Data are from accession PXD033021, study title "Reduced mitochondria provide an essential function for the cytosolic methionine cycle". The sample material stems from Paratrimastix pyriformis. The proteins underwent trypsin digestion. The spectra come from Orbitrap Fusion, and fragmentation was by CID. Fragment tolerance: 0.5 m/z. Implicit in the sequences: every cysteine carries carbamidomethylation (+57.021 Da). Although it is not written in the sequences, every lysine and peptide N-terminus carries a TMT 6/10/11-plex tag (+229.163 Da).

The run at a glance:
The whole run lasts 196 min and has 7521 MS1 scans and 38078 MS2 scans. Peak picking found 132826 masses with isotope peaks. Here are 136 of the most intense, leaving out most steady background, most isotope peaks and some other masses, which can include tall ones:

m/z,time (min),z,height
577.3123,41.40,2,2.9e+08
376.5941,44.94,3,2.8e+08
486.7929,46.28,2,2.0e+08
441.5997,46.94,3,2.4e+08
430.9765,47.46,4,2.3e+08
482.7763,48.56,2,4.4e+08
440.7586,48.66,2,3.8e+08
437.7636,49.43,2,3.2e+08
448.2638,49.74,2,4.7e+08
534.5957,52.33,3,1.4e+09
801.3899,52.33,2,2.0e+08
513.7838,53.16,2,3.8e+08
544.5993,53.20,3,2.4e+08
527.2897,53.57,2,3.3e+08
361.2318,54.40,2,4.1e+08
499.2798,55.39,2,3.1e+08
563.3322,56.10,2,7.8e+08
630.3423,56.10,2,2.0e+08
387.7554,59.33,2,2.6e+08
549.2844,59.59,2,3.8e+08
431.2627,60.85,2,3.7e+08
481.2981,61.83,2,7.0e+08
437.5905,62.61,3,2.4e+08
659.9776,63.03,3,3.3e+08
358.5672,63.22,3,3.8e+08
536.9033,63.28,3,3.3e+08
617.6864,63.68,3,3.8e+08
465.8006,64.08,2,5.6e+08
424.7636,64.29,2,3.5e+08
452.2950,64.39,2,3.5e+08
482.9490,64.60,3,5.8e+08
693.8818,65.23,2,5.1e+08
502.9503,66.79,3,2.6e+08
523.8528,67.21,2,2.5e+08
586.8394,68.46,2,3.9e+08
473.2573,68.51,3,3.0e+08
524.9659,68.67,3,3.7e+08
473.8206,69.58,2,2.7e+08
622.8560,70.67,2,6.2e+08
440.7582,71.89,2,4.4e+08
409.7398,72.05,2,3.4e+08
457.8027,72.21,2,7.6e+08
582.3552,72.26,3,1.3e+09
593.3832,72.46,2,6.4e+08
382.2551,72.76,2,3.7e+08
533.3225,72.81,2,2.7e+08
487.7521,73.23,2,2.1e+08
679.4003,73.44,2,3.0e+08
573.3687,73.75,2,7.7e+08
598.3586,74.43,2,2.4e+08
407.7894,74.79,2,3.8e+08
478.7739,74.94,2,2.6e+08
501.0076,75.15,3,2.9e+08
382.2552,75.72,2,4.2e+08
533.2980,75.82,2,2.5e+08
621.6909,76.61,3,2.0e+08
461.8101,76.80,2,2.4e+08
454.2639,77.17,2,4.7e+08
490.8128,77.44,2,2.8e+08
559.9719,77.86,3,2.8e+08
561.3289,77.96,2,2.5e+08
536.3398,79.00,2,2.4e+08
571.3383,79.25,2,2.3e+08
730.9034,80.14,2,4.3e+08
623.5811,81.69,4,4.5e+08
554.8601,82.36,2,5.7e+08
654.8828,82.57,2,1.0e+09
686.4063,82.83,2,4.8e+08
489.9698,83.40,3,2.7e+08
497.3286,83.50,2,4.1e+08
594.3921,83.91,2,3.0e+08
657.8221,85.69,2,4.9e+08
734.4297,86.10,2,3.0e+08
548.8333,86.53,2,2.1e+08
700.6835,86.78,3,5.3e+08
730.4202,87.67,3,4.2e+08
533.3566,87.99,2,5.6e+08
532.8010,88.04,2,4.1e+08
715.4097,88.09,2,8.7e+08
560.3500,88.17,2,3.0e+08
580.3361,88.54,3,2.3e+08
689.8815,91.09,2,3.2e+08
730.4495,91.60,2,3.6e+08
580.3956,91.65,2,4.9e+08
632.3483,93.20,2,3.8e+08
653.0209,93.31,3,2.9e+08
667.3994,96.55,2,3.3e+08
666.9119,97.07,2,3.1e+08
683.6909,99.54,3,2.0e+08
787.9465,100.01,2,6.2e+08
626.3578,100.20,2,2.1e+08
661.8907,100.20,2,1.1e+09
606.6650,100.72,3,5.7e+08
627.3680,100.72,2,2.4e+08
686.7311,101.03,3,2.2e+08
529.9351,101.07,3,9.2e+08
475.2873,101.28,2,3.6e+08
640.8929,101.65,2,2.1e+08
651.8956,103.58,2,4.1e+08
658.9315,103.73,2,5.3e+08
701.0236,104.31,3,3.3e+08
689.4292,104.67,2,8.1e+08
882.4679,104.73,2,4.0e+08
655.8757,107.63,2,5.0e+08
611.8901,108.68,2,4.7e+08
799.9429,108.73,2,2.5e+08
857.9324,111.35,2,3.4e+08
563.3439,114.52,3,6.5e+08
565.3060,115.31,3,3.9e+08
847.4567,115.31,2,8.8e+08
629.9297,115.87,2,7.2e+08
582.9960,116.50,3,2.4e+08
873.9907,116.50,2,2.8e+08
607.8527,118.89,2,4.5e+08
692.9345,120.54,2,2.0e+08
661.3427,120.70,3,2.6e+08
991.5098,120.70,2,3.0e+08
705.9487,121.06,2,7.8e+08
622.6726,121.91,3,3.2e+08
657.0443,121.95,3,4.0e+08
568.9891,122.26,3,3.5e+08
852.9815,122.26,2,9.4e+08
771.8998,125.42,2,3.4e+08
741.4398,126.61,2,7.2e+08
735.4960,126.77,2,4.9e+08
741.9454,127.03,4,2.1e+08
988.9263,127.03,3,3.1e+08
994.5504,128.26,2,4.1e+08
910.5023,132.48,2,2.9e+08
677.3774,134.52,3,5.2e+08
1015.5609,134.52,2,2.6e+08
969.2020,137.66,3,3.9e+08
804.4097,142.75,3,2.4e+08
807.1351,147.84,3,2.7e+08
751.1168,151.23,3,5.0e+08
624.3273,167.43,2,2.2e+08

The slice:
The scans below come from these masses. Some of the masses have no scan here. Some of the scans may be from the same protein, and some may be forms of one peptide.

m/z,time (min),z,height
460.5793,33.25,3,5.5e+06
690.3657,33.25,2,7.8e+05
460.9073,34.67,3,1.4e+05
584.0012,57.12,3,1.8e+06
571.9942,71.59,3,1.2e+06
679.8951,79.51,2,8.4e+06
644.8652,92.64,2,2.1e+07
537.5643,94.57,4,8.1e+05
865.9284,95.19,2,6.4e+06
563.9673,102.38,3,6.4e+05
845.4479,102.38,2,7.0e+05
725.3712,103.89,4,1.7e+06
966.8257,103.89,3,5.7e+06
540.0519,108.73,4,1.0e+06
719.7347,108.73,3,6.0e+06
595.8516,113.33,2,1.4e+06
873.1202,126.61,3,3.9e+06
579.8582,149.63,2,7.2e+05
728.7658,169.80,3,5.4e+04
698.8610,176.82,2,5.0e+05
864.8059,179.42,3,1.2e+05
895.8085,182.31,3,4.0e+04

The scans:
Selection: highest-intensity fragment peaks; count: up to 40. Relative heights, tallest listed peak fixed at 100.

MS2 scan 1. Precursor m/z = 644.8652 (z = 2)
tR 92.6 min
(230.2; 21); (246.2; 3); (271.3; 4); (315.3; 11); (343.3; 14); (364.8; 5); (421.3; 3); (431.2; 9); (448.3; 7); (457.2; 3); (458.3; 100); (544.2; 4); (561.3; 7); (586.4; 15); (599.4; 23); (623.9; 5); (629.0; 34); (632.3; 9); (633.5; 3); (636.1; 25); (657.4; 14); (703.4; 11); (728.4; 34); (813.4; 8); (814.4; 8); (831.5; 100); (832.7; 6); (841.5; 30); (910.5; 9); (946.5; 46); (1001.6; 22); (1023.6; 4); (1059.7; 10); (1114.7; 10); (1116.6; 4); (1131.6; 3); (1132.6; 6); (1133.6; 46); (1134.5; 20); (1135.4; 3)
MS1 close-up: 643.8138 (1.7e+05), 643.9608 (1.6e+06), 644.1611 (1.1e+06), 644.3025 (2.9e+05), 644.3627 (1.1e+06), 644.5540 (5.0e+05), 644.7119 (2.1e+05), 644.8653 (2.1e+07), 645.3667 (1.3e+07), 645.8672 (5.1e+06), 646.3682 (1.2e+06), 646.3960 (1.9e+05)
Peak assignments: 448.3 y3 | 561.3 y4 | 632.3 y5 | 703.4 y6 | 831.5 y7 | 946.5 y8 | 343.3 b1 | 458.3 b2 | 586.4 b3 | 657.4 b4 | 728.4 b5 | 841.5 b6 | 1001.6 b7 | 1114.7 b8 | 271.3 y2-NH3 | 431.2 y3-NH3 | 544.2 y4-NH3 | 315.3 a1 | 636.1 parent-H2O 2+
Matches: {"IDQAALCIR": "very strong"}
Protein: Highly reducing polyketide synthase sdnO (PAPYR_8743, A0ABQ8UFG9)

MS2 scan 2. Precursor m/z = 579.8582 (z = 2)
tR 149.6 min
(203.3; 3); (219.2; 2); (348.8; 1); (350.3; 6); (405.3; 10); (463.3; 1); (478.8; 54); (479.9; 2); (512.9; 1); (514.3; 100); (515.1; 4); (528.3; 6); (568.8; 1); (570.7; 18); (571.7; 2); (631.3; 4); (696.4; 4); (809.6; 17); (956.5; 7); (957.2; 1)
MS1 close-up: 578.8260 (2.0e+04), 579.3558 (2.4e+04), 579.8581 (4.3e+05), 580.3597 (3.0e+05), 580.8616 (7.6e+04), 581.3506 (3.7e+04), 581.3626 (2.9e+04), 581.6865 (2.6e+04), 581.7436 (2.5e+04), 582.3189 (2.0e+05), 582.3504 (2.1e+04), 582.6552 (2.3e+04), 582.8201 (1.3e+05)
Peak assignments: 203.3 y2 | 350.3 y3 | 631.3 y6 | 528.3 b3 | 696.4 b5 | 809.6 b6 | 956.5 b7 | 570.7 parent-H2O 2+
Matches: {"VAQPALFAL": "very strong"}
Protein: Highly reducing polyketide synthase sdnO (PAPYR_8743, A0ABQ8UFG9)

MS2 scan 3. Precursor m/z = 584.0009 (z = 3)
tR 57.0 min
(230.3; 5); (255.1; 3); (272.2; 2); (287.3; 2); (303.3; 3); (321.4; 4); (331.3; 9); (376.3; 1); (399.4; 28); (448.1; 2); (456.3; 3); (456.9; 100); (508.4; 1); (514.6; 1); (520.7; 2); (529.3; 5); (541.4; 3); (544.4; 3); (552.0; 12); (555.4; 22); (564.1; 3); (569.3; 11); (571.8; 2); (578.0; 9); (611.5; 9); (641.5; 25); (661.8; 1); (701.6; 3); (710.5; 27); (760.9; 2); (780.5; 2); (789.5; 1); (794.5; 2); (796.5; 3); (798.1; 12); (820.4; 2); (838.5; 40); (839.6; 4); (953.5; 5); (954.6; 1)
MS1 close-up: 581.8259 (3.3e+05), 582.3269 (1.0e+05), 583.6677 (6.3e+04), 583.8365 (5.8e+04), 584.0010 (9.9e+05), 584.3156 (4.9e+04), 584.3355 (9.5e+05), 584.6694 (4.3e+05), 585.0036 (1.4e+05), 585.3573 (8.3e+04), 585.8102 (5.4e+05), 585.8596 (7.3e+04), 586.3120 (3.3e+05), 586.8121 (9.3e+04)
Peak assignments: 376.3 y1 | 544.4 y3 | 641.5 y4 | 321.4 y4 2+ | 399.4 y5 2+ | 456.9 y6 2+ | 611.5 y9 2+ | 710.5 y11 2+ | 331.3 b1 | 529.3 b3 | 838.5 b6 | 953.5 b7 | 555.4 b8 2+ | 701.6 y11-H2O 2+ | 303.3 a1 | 578.0 parent-H2O 3+ | 839.6 b6 isotope | 954.6 b7 isotope
Matches: {"TPTPPDDRPPAK": "very strong"}
Protein: ATP-dependent RNA helicase DOB1 (PAPYR_3085, A0ABQ8UNS2)

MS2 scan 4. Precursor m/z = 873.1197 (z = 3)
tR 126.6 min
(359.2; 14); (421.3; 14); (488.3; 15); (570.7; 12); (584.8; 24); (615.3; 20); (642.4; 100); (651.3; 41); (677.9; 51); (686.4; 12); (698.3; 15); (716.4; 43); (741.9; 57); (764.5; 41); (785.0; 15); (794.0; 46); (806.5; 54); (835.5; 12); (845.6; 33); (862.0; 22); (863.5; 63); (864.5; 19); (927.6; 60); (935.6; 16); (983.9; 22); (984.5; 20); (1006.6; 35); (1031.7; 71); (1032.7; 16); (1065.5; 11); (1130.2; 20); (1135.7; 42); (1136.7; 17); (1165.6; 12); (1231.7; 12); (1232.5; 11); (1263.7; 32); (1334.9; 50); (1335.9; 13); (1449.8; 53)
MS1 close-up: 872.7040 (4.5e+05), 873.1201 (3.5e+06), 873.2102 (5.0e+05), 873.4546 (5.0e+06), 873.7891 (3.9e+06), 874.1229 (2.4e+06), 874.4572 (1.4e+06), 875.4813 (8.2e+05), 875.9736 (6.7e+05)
Peak assignments: 359.2 y3 | 488.3 y4 | 651.3 y5 | 764.5 y6 | 1006.6 y8 | 1135.7 y9 | 1263.7 y10 | 1334.9 y11 | 1449.8 y12 | 794.0 y13 2+ | 615.3 b4 | 716.4 b5 | 863.5 b6 | 1031.7 b8 | 584.8 b9 2+ | 642.4 b10 2+ | 677.9 b11 2+ | 741.9 b12 2+ | 806.5 b13 2+ | 927.6 b15 2+ | 983.9 b16 2+ | 1065.5 b17 2+ | 1130.2 b18 2+ | 1165.6 b19 2+ | 785.0 y13-H2O 2+ | 698.3 b5-H2O | 845.6 b6-H2O | 862.0 b14-H2O 2+ | 835.5 a6 | 864.5 b6 isotope | 1032.7 b8 isotope | 1136.7 y9 isotope | 1335.9 y11 isotope
Matches: {"SQGITFPAHDAQEELLYEALR": "very strong"}
Protein: Highly reducing polyketide synthase sdnO (PAPYR_8743, A0ABQ8UFG9)

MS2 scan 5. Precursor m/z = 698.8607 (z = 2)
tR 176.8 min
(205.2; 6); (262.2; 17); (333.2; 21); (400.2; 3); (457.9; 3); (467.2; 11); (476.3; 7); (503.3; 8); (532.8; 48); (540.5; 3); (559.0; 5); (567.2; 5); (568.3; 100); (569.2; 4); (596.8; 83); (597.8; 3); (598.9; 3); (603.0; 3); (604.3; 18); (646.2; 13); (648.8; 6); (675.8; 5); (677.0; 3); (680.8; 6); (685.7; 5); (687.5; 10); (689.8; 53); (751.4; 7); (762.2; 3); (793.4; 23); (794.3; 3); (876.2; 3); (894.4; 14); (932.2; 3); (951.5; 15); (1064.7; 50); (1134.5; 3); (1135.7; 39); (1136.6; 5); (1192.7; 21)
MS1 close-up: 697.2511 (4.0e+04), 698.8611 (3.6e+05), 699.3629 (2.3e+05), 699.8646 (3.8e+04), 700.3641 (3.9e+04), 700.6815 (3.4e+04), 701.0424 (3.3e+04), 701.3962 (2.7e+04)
Peak assignments: 205.2 y1 | 262.2 y2 | 333.2 y3 | 503.3 y5 | 604.3 y6 | 751.4 y7 | 646.2 b4 | 793.4 b5 | 894.4 b6 | 951.5 b7 | 1064.7 b8 | 1135.7 b9 | 1192.7 b10 | 689.8 parent-H2O 2+ | 794.3 b5 isotope | 1136.6 b9 isotope
Matches: {"VDAMFTGLAGW": "very strong"}
Protein: Highly reducing polyketide synthase sdnO (PAPYR_8743, A0ABQ8UFG9)

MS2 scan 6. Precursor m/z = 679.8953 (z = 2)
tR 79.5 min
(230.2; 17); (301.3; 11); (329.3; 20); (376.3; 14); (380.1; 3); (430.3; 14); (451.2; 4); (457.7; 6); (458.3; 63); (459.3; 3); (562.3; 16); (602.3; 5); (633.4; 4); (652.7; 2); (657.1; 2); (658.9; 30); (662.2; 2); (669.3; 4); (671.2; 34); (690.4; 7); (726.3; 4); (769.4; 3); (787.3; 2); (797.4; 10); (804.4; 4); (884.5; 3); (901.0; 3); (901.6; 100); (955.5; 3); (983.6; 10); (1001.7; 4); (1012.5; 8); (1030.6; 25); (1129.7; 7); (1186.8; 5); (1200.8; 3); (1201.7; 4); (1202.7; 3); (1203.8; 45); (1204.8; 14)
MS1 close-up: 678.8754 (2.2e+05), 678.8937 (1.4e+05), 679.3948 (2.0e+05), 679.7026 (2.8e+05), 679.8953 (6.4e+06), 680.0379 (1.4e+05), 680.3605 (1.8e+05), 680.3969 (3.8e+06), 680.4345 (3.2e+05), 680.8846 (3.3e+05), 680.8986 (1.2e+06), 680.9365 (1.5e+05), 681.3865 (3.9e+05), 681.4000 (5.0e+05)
Peak assignments: 376.3 y1 | 562.3 y2 | 633.4 y3 | 690.4 y4 | 804.4 y5 | 901.6 y6 | 451.2 y6 2+ | 1030.6 y7 | 329.3 b1 | 458.3 b2 | 669.3 b4 | 726.3 b5 | 797.4 b6 | 983.6 b7 | 787.3 y5-NH3 | 884.5 y6-NH3 | 1012.5 y7-H2O | 301.3 a1 | 430.3 a2 | 769.4 a6 | 955.5 a7 | 671.2 parent-H2O 2+ | 459.3 b2 isotope
Matches: {"VEPNGAWK": "very strong"}
Protein: Highly reducing polyketide synthase sdnO (PAPYR_8743, A0ABQ8UFG9)

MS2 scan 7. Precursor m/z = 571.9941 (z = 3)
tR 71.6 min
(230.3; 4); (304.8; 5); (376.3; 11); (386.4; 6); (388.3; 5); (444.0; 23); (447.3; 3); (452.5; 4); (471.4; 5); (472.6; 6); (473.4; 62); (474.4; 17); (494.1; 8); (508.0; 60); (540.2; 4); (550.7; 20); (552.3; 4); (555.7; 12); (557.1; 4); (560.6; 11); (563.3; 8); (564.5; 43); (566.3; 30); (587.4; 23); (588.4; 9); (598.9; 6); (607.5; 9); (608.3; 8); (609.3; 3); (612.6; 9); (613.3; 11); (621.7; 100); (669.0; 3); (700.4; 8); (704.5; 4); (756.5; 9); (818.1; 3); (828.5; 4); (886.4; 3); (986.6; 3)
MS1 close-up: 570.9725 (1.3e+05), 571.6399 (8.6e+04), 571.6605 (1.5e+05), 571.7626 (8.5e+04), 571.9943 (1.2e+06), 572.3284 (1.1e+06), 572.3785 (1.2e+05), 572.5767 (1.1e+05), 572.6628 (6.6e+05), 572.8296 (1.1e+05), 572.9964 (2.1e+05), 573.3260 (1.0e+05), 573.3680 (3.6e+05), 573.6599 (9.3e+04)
Peak assignments: 376.3 y1 | 473.4 y2 | 587.4 y3 | 700.4 y4 | 828.5 y5 | 471.4 b2 | 304.8 b3 2+ | 386.4 b4 2+ | 886.4 b5 | 444.0 b5 2+ | 508.0 b6 2+ | 564.5 b7 2+ | 621.7 b8 2+ | 612.6 b8-H2O 2+ | 555.7 b7-H2O 2+ or b7-NH3 2+ | 566.3 parent-H2O 3+ | 474.4 y2 isotope | 588.4 y3 isotope
Matches: {"QIHYDQLNPK": "very strong"}
Protein: Highly reducing polyketide synthase sdnO (PAPYR_8743, A0ABQ8UFG9)

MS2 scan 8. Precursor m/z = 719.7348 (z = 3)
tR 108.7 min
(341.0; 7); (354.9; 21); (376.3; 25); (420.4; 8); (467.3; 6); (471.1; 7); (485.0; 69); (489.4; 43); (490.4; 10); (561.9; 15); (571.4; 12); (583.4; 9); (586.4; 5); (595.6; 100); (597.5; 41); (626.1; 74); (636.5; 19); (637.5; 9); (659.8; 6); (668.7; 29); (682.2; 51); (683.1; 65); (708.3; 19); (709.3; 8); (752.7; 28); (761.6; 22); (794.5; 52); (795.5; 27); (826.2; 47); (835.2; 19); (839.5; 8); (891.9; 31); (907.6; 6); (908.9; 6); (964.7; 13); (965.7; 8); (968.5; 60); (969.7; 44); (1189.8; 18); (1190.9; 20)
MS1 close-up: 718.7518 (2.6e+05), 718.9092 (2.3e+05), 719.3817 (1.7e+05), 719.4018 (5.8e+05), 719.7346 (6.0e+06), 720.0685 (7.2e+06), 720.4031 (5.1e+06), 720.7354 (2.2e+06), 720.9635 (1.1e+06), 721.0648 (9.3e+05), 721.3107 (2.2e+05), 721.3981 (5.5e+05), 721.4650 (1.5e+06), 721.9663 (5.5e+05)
Peak assignments: 376.3 y1 | 489.4 y2 | 636.5 y3 | 794.5 y5 | 907.6 y6 | 964.7 y7 | 1189.8 y10 | 595.6 y10 2+ | 659.8 y11 2+ | 571.4 b4 | 354.9 b5 2+ | 839.5 b6 | 420.4 b6 2+ | 968.5 b7 | 485.0 b7 2+ | 561.9 b9 2+ | 597.5 b10 2+ | 626.1 b11 2+ | 682.2 b12 2+ | 761.6 b14 2+ | 835.2 b15 2+ | 891.9 b16 2+ | 752.7 b14-H2O 2+ | 490.4 y2 isotope | 637.5 y3 isotope | 795.5 y5 isotope | 965.7 y7 isotope | 969.7 b7 isotope
Matches: {"GNIGHMEPGAGIASFIK": "very strong"}
Protein: Highly reducing polyketide synthase sdnO (PAPYR_8743, A0ABQ8UFG9)

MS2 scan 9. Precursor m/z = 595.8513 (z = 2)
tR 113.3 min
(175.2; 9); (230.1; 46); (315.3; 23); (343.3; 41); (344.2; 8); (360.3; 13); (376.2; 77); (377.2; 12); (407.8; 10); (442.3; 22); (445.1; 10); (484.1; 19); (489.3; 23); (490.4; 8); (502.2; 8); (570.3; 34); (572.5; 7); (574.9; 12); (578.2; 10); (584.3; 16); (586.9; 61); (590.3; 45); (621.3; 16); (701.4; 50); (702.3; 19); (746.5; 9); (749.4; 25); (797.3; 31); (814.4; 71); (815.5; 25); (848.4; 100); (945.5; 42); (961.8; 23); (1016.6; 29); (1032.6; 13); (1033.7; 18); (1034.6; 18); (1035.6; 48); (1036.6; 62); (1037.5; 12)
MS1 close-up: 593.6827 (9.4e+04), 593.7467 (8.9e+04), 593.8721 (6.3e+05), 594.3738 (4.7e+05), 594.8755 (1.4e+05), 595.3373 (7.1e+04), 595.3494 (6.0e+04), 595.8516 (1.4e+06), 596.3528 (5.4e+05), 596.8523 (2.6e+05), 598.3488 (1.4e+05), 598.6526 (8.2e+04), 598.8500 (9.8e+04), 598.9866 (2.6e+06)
Peak assignments: 175.2 y1 | 377.2 y3 | 621.3 y5 | 749.4 y6 | 848.4 y7 | 343.3 b1 | 442.3 b2 | 570.3 b3 | 701.4 b4 | 814.4 b5 | 945.5 b6 | 1016.6 b7 | 315.3 a1 | 586.9 parent-H2O 2+ | 702.3 b4 isotope | 815.5 b5 isotope
Matches: {"IVQMIMAR": "very strong"}
Protein: ATP-dependent RNA helicase DOB1 (PAPYR_3085, A0ABQ8UNS2)

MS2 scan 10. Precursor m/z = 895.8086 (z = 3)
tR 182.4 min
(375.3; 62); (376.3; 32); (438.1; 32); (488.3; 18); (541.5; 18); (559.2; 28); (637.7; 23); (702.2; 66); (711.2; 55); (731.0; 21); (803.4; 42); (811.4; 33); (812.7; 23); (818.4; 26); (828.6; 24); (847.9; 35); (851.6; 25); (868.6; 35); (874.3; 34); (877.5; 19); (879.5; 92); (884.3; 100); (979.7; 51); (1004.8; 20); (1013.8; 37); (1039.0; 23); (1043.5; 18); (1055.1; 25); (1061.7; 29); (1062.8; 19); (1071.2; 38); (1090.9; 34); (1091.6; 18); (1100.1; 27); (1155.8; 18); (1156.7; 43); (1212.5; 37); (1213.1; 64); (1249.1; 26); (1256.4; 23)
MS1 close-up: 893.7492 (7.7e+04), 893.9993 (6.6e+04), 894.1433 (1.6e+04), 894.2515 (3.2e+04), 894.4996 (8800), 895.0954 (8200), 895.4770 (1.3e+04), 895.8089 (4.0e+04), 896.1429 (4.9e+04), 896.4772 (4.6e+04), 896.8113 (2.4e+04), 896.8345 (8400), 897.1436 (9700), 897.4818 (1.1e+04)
Peak assignments: 375.3 y3 | 488.3 y4 | 559.2 y5 | 1061.7 y11 | 803.4 b5 | 874.3 b6 | 812.7 b13 2+ | 1013.8 b18 2+ | 1212.5 b22 2+ | 1256.4 b23 2+ | 1043.5 y11-H2O | 1055.1 b19-H2O 2+ | 1062.8 y11 isotope
Matches: {"TDPLFAVVNSFGFGGTN[+0.9840]ATAILSR": "moderate", "TDPLFAVVN[+0.9840]SFGFGGTNATAILSR": "very weak"}
The peaks do not settle the modification site.
Protein: Highly reducing polyketide synthase sdnO (PAPYR_8743, A0ABQ8UFG9), if the peptide is right

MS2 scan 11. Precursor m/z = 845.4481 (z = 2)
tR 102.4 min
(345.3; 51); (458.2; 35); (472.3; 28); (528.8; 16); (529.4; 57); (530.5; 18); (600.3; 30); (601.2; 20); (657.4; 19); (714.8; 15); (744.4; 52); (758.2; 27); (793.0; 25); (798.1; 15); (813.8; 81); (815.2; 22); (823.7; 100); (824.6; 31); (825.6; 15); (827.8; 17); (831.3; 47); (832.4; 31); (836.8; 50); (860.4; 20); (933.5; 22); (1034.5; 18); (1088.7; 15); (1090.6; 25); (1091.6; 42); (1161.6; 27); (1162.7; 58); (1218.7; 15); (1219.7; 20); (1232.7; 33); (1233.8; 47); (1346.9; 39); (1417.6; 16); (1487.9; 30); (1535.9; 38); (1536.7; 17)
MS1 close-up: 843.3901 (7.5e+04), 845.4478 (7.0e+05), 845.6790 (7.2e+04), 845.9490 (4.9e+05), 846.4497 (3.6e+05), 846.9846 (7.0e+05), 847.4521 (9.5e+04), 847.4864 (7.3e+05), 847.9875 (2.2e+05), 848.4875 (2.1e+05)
Peak assignments: 472.3 y4 | 831.3 y7 | 1090.6 y10 | 1161.6 y11 | 1232.7 y12 | 345.3 b1 | 458.2 b2 | 529.4 b3 | 600.3 b4 | 657.4 b5 | 758.2 b6 | 1218.7 b10 | 836.8 parent-H2O 2+ | 530.5 b3 isotope | 832.4 y7 isotope
Matches: {"DLAAGTTPMMPTVR": "very strong"}
Protein: Highly reducing polyketide synthase sdnO (PAPYR_8743, A0ABQ8UFG9)

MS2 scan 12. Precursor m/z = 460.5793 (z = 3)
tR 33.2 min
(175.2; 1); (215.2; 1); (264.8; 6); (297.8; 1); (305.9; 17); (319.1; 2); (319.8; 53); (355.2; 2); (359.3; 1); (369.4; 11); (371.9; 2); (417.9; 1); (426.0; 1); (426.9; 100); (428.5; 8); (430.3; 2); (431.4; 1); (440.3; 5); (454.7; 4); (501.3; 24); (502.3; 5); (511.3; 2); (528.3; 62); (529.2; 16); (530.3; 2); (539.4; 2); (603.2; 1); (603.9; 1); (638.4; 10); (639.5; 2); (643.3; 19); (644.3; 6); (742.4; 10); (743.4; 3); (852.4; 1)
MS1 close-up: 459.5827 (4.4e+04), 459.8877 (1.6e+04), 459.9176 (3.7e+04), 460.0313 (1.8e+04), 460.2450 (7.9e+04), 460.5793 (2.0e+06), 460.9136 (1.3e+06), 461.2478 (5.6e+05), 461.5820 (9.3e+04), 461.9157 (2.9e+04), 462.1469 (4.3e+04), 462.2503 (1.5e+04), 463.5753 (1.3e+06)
Peak assignments: 528.3 y4 | 264.8 y4 2+ | 643.3 y5 | 742.4 y6 | 440.3 y7 2+ | 430.3 b2 | 501.3 b3 | 638.4 b4 | 319.8 b4 2+ | 369.4 b5 2+ | 426.9 b6 2+ | 454.7 parent-H2O 3+ | 529.2 y4 isotope | 639.5 b4 isotope | 644.3 y5 isotope | 743.4 y6 isotope
Matches: {"EAAHVDPQQR": "very strong"}
Protein: Highly reducing polyketide synthase sdnO (PAPYR_8743, A0ABQ8UFG9)

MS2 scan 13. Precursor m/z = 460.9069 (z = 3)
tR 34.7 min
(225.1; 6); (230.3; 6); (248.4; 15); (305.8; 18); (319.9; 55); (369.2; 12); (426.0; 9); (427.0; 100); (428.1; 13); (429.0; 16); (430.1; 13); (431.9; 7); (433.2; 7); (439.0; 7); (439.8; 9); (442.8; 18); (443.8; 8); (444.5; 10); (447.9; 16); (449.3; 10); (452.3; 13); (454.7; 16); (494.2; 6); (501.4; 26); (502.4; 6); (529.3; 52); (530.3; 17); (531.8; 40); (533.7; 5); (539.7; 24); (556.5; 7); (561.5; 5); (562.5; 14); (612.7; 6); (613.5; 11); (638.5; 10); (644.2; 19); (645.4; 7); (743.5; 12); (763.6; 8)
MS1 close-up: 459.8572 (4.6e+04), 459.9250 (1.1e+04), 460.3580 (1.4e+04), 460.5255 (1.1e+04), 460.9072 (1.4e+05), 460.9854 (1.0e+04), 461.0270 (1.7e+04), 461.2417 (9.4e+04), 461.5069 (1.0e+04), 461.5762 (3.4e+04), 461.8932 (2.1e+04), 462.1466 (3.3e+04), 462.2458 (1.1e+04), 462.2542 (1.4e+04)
Against scan 12, this peptide measures about 0.98 Da heavier. Shared peaks include scan 12's b3, b4, b4 2+, b5 2+ and b6 2+.
Peak assignments: 529.3 y4 | 644.2 y5 | 743.5 y6 | 501.4 b3 | 638.5 b4 | 319.9 b4 2+ | 369.2 b5 2+ | 427.0 b6 2+ | 539.7 b8 2+ | 502.4 b3 isotope | 530.3 y4 isotope | 645.4 y5 isotope
Matches: {"EAAHVDPQ[+0.9840]QR": "moderate", "EAAHVDPQQ[+0.9840]R": "very weak"}
The peaks do not settle the modification site.
Protein: Highly reducing polyketide synthase sdnO (PAPYR_8743, A0ABQ8UFG9)

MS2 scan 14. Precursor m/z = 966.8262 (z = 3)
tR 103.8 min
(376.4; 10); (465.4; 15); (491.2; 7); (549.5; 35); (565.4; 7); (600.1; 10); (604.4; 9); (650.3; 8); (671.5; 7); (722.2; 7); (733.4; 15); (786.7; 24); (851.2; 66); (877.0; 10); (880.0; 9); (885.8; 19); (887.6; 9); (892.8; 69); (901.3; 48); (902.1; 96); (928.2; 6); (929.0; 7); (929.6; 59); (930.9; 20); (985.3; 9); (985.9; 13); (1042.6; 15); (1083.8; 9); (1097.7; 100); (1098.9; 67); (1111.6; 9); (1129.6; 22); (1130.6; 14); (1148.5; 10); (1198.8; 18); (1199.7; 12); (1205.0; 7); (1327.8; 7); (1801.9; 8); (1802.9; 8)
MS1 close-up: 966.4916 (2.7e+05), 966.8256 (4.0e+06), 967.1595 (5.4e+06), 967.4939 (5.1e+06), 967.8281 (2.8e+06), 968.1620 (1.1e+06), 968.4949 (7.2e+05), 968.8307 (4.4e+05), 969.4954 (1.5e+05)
Peak assignments: 376.4 y1 | 491.2 y2 | 604.4 y3 | 733.4 y4 | 929.6 y6 | 465.4 y6 2+ | 1097.7 y8 | 549.5 y8 2+ | 1198.8 y9 | 600.1 y9 2+ | 1327.8 y10 | 885.8 y14 2+ | 929.0 y15 2+ | 650.3 b4 | 1042.6 b7 | 1129.6 b8 | 565.4 b8 2+ | 671.5 b10 2+ | 722.2 b11 2+ | 786.7 b12 2+ | 851.2 b13 2+ | 1801.9 b14 | 901.3 b14 2+ | 1083.8 b18 2+ | 1148.5 b19 2+ | 1205.0 b20 2+ | 1111.6 b8-H2O | 892.8 b14-H2O 2+ | 985.9 b16 2+ or y16-H2O 2+ | 1098.9 y8 isotope | 1130.6 b8 isotope | 1199.7 y9 isotope | 1802.9 b14 isotope
Matches: {"LHAVCTMSPDTEETPAPVELDK": "very strong"}
Protein: Highly reducing polyketide synthase sdnO (PAPYR_8743, A0ABQ8UFG9)

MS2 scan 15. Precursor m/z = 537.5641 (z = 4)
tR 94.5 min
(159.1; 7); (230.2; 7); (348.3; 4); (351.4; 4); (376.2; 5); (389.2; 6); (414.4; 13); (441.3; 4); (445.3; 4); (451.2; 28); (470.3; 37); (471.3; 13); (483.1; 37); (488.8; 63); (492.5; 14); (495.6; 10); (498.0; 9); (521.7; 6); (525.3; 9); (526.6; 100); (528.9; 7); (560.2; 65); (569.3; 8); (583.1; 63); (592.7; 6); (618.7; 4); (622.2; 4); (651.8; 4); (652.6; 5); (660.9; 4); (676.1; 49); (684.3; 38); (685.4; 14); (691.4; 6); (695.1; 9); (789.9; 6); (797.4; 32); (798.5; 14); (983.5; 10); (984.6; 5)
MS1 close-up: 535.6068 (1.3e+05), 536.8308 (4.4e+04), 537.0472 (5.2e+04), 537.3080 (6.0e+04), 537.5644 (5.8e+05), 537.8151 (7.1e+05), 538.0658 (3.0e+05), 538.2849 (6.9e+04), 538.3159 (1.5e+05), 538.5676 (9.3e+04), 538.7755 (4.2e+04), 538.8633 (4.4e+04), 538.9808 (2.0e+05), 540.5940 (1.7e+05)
Peak assignments: 470.3 y4 | 414.4 y5 2+ | 526.6 y7 2+ | 583.1 y8 2+ | 676.1 y9 2+ | 451.2 y9 3+ | 488.8 y10 3+ | 789.9 y11 2+ | 569.3 b3 | 684.3 b4 | 797.4 b5 | 983.5 b6 | 492.5 b6 2+ | 660.9 b9 2+ | 560.2 b10 3+ | 651.8 b9-H2O 2+ | 159.1 immonium W | 471.3 y4 isotope | 685.4 b4 isotope | 798.5 b5 isotope | 984.6 b6 isotope
Matches: {"EPIDIWISHKPPTR": "very strong"}
Protein: Glycosyltransferase (PAPYR_1379, A0ABQ8USS6)

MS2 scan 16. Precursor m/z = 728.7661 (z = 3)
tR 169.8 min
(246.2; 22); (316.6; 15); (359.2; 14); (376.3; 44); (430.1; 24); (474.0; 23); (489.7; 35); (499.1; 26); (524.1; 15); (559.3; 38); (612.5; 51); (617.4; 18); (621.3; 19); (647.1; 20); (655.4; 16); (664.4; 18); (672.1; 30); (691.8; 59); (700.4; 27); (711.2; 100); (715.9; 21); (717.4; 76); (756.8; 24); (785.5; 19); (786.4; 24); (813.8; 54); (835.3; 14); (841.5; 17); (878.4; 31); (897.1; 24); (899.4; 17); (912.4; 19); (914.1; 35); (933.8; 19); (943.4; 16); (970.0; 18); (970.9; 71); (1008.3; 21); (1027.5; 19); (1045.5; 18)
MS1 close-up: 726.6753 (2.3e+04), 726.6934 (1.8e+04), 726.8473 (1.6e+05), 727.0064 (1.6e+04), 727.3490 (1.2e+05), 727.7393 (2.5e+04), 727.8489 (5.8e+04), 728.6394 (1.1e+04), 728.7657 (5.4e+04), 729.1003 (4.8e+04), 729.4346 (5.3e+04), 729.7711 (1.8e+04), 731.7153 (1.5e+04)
Peak assignments: 246.2 y2 | 359.2 y3 | 430.1 y4 | 559.3 y5 | 672.1 y6 | 785.5 y7 | 943.4 y9 | 621.3 b11 2+ | 700.4 b13 2+ | 756.8 b14 2+ | 813.8 b15 2+ | 878.4 b16 2+ | 970.0 b18 2+ | 655.4 y6-NH3 | 612.5 b4 or b11-H2O 2+
Matches: {"VALVSPTVSSASALLEALAR": "strong"}
Protein: Highly reducing polyketide synthase sdnO (PAPYR_8743, A0ABQ8UFG9)

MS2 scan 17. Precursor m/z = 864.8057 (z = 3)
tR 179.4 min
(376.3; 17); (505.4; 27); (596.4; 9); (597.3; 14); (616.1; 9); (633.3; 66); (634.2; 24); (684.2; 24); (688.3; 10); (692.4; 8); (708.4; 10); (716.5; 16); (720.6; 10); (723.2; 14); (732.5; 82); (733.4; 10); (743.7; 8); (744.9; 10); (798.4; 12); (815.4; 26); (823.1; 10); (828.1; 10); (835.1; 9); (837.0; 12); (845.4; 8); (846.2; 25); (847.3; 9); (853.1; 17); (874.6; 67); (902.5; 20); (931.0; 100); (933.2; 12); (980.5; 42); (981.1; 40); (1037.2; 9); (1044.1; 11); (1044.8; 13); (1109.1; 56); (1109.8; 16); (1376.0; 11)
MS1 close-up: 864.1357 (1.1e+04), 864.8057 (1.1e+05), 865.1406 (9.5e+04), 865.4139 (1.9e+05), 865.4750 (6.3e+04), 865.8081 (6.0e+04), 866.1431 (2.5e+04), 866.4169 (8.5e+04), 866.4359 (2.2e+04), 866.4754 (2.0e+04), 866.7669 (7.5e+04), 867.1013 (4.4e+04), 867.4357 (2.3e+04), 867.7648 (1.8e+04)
Peak assignments: 376.3 y1 | 505.4 y2 | 633.3 y3 | 732.5 y4 | 845.4 y5 | 902.5 y6 | 716.5 b4 | 815.4 b5 | 1376.0 b10 | 846.2 b13 2+ | 874.6 b14 2+ | 931.0 b15 2+ | 980.5 b16 2+ | 1044.8 b17 2+ | 1109.1 b18 2+ | 692.4 y11-H2O 2+ | 837.0 b13-H2O 2+ | 634.2 y3 isotope | 733.4 y4 isotope
Matches: {"LLMEVGW[+3.9949]EALEDAGLVQEK": "strong"}
Protein: Highly reducing polyketide synthase sdnO (PAPYR_8743, A0ABQ8UFG9)

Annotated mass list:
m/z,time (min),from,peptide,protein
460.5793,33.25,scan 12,EAAHVDPQQR,Highly reducing polyketide synthase sdnO (A0ABQ8UFG9)
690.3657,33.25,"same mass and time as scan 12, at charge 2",EAAHVDPQQR,Highly reducing polyketide synthase sdnO (A0ABQ8UFG9)
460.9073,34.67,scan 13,EAAHVDPQ[+0.9840]QR (site uncertain),Highly reducing polyketide synthase sdnO (A0ABQ8UFG9)
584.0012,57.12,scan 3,TPTPPDDRPPAK,ATP-dependent RNA helicase DOB1 (A0ABQ8UNS2)
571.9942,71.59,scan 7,QIHYDQLNPK,Highly reducing polyketide synthase sdnO (A0ABQ8UFG9)
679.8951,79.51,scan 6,VEPNGAWK,Highly reducing polyketide synthase sdnO (A0ABQ8UFG9)
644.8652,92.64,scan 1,IDQAALCIR,Highly reducing polyketide synthase sdnO (A0ABQ8UFG9)
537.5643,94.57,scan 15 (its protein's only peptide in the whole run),EPIDIWISHKPPTR,Glycosyltransferase (A0ABQ8USS6) (rests on one peptide)
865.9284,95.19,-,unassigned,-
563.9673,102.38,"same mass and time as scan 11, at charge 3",DLAAGTTPMMPTVR,Highly reducing polyketide synthase sdnO (A0ABQ8UFG9)
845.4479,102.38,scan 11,DLAAGTTPMMPTVR,Highly reducing polyketide synthase sdnO (A0ABQ8UFG9)
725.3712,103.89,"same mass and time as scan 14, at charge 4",LHAVCTMSPDTEETPAPVELDK,Highly reducing polyketide synthase sdnO (A0ABQ8UFG9)
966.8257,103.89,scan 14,LHAVCTMSPDTEETPAPVELDK,Highly reducing polyketide synthase sdnO (A0ABQ8UFG9)
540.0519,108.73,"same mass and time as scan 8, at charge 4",GNIGHMEPGAGIASFIK,Highly reducing polyketide synthase sdnO (A0ABQ8UFG9)
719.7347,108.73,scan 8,GNIGHMEPGAGIASFIK,Highly reducing polyketide synthase sdnO (A0ABQ8UFG9)
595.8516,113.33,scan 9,IVQMIMAR,ATP-dependent RNA helicase DOB1 (A0ABQ8UNS2)
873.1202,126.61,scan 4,SQGITFPAHDAQEELLYEALR,Highly reducing polyketide synthase sdnO (A0ABQ8UFG9)
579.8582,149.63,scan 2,VAQPALFAL,Highly reducing polyketide synthase sdnO (A0ABQ8UFG9)
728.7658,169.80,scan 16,VALVSPTVSSASALLEALAR,Highly reducing polyketide synthase sdnO (A0ABQ8UFG9)
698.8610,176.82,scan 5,VDAMFTGLAGW,Highly reducing polyketide synthase sdnO (A0ABQ8UFG9)
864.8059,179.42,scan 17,LLMEVGW[+3.9949]EALEDAGLVQEK,Highly reducing polyketide synthase sdnO (A0ABQ8UFG9)
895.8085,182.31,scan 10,TDPLFAVVNSFGFGGTN[+0.9840]ATAILSR (uncertain),"Highly reducing polyketide synthase sdnO (A0ABQ8UFG9), if the peptide is right"

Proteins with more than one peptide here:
- Scans 1, 2, 4, 5, 6, 7, 8, 11, 12, 13, 14, 16 and 17: 12 peptides of Highly reducing polyketide synthase sdnO (PAPYR_8743, A0ABQ8UFG9). These scans cover residues 132-160, 323-343, 394-410, 423-441, 552-571, 636-646, 668-676, 1125-1154 and 1388-1401 of its 3497 residues. Scan 10 may belong here too.
- Scans 3 and 9: 2 peptides of ATP-dependent RNA helicase DOB1 (PAPYR_3085, A0ABQ8UNS2). These scans cover residues 78-89 and 332-339 of its 1206 residues.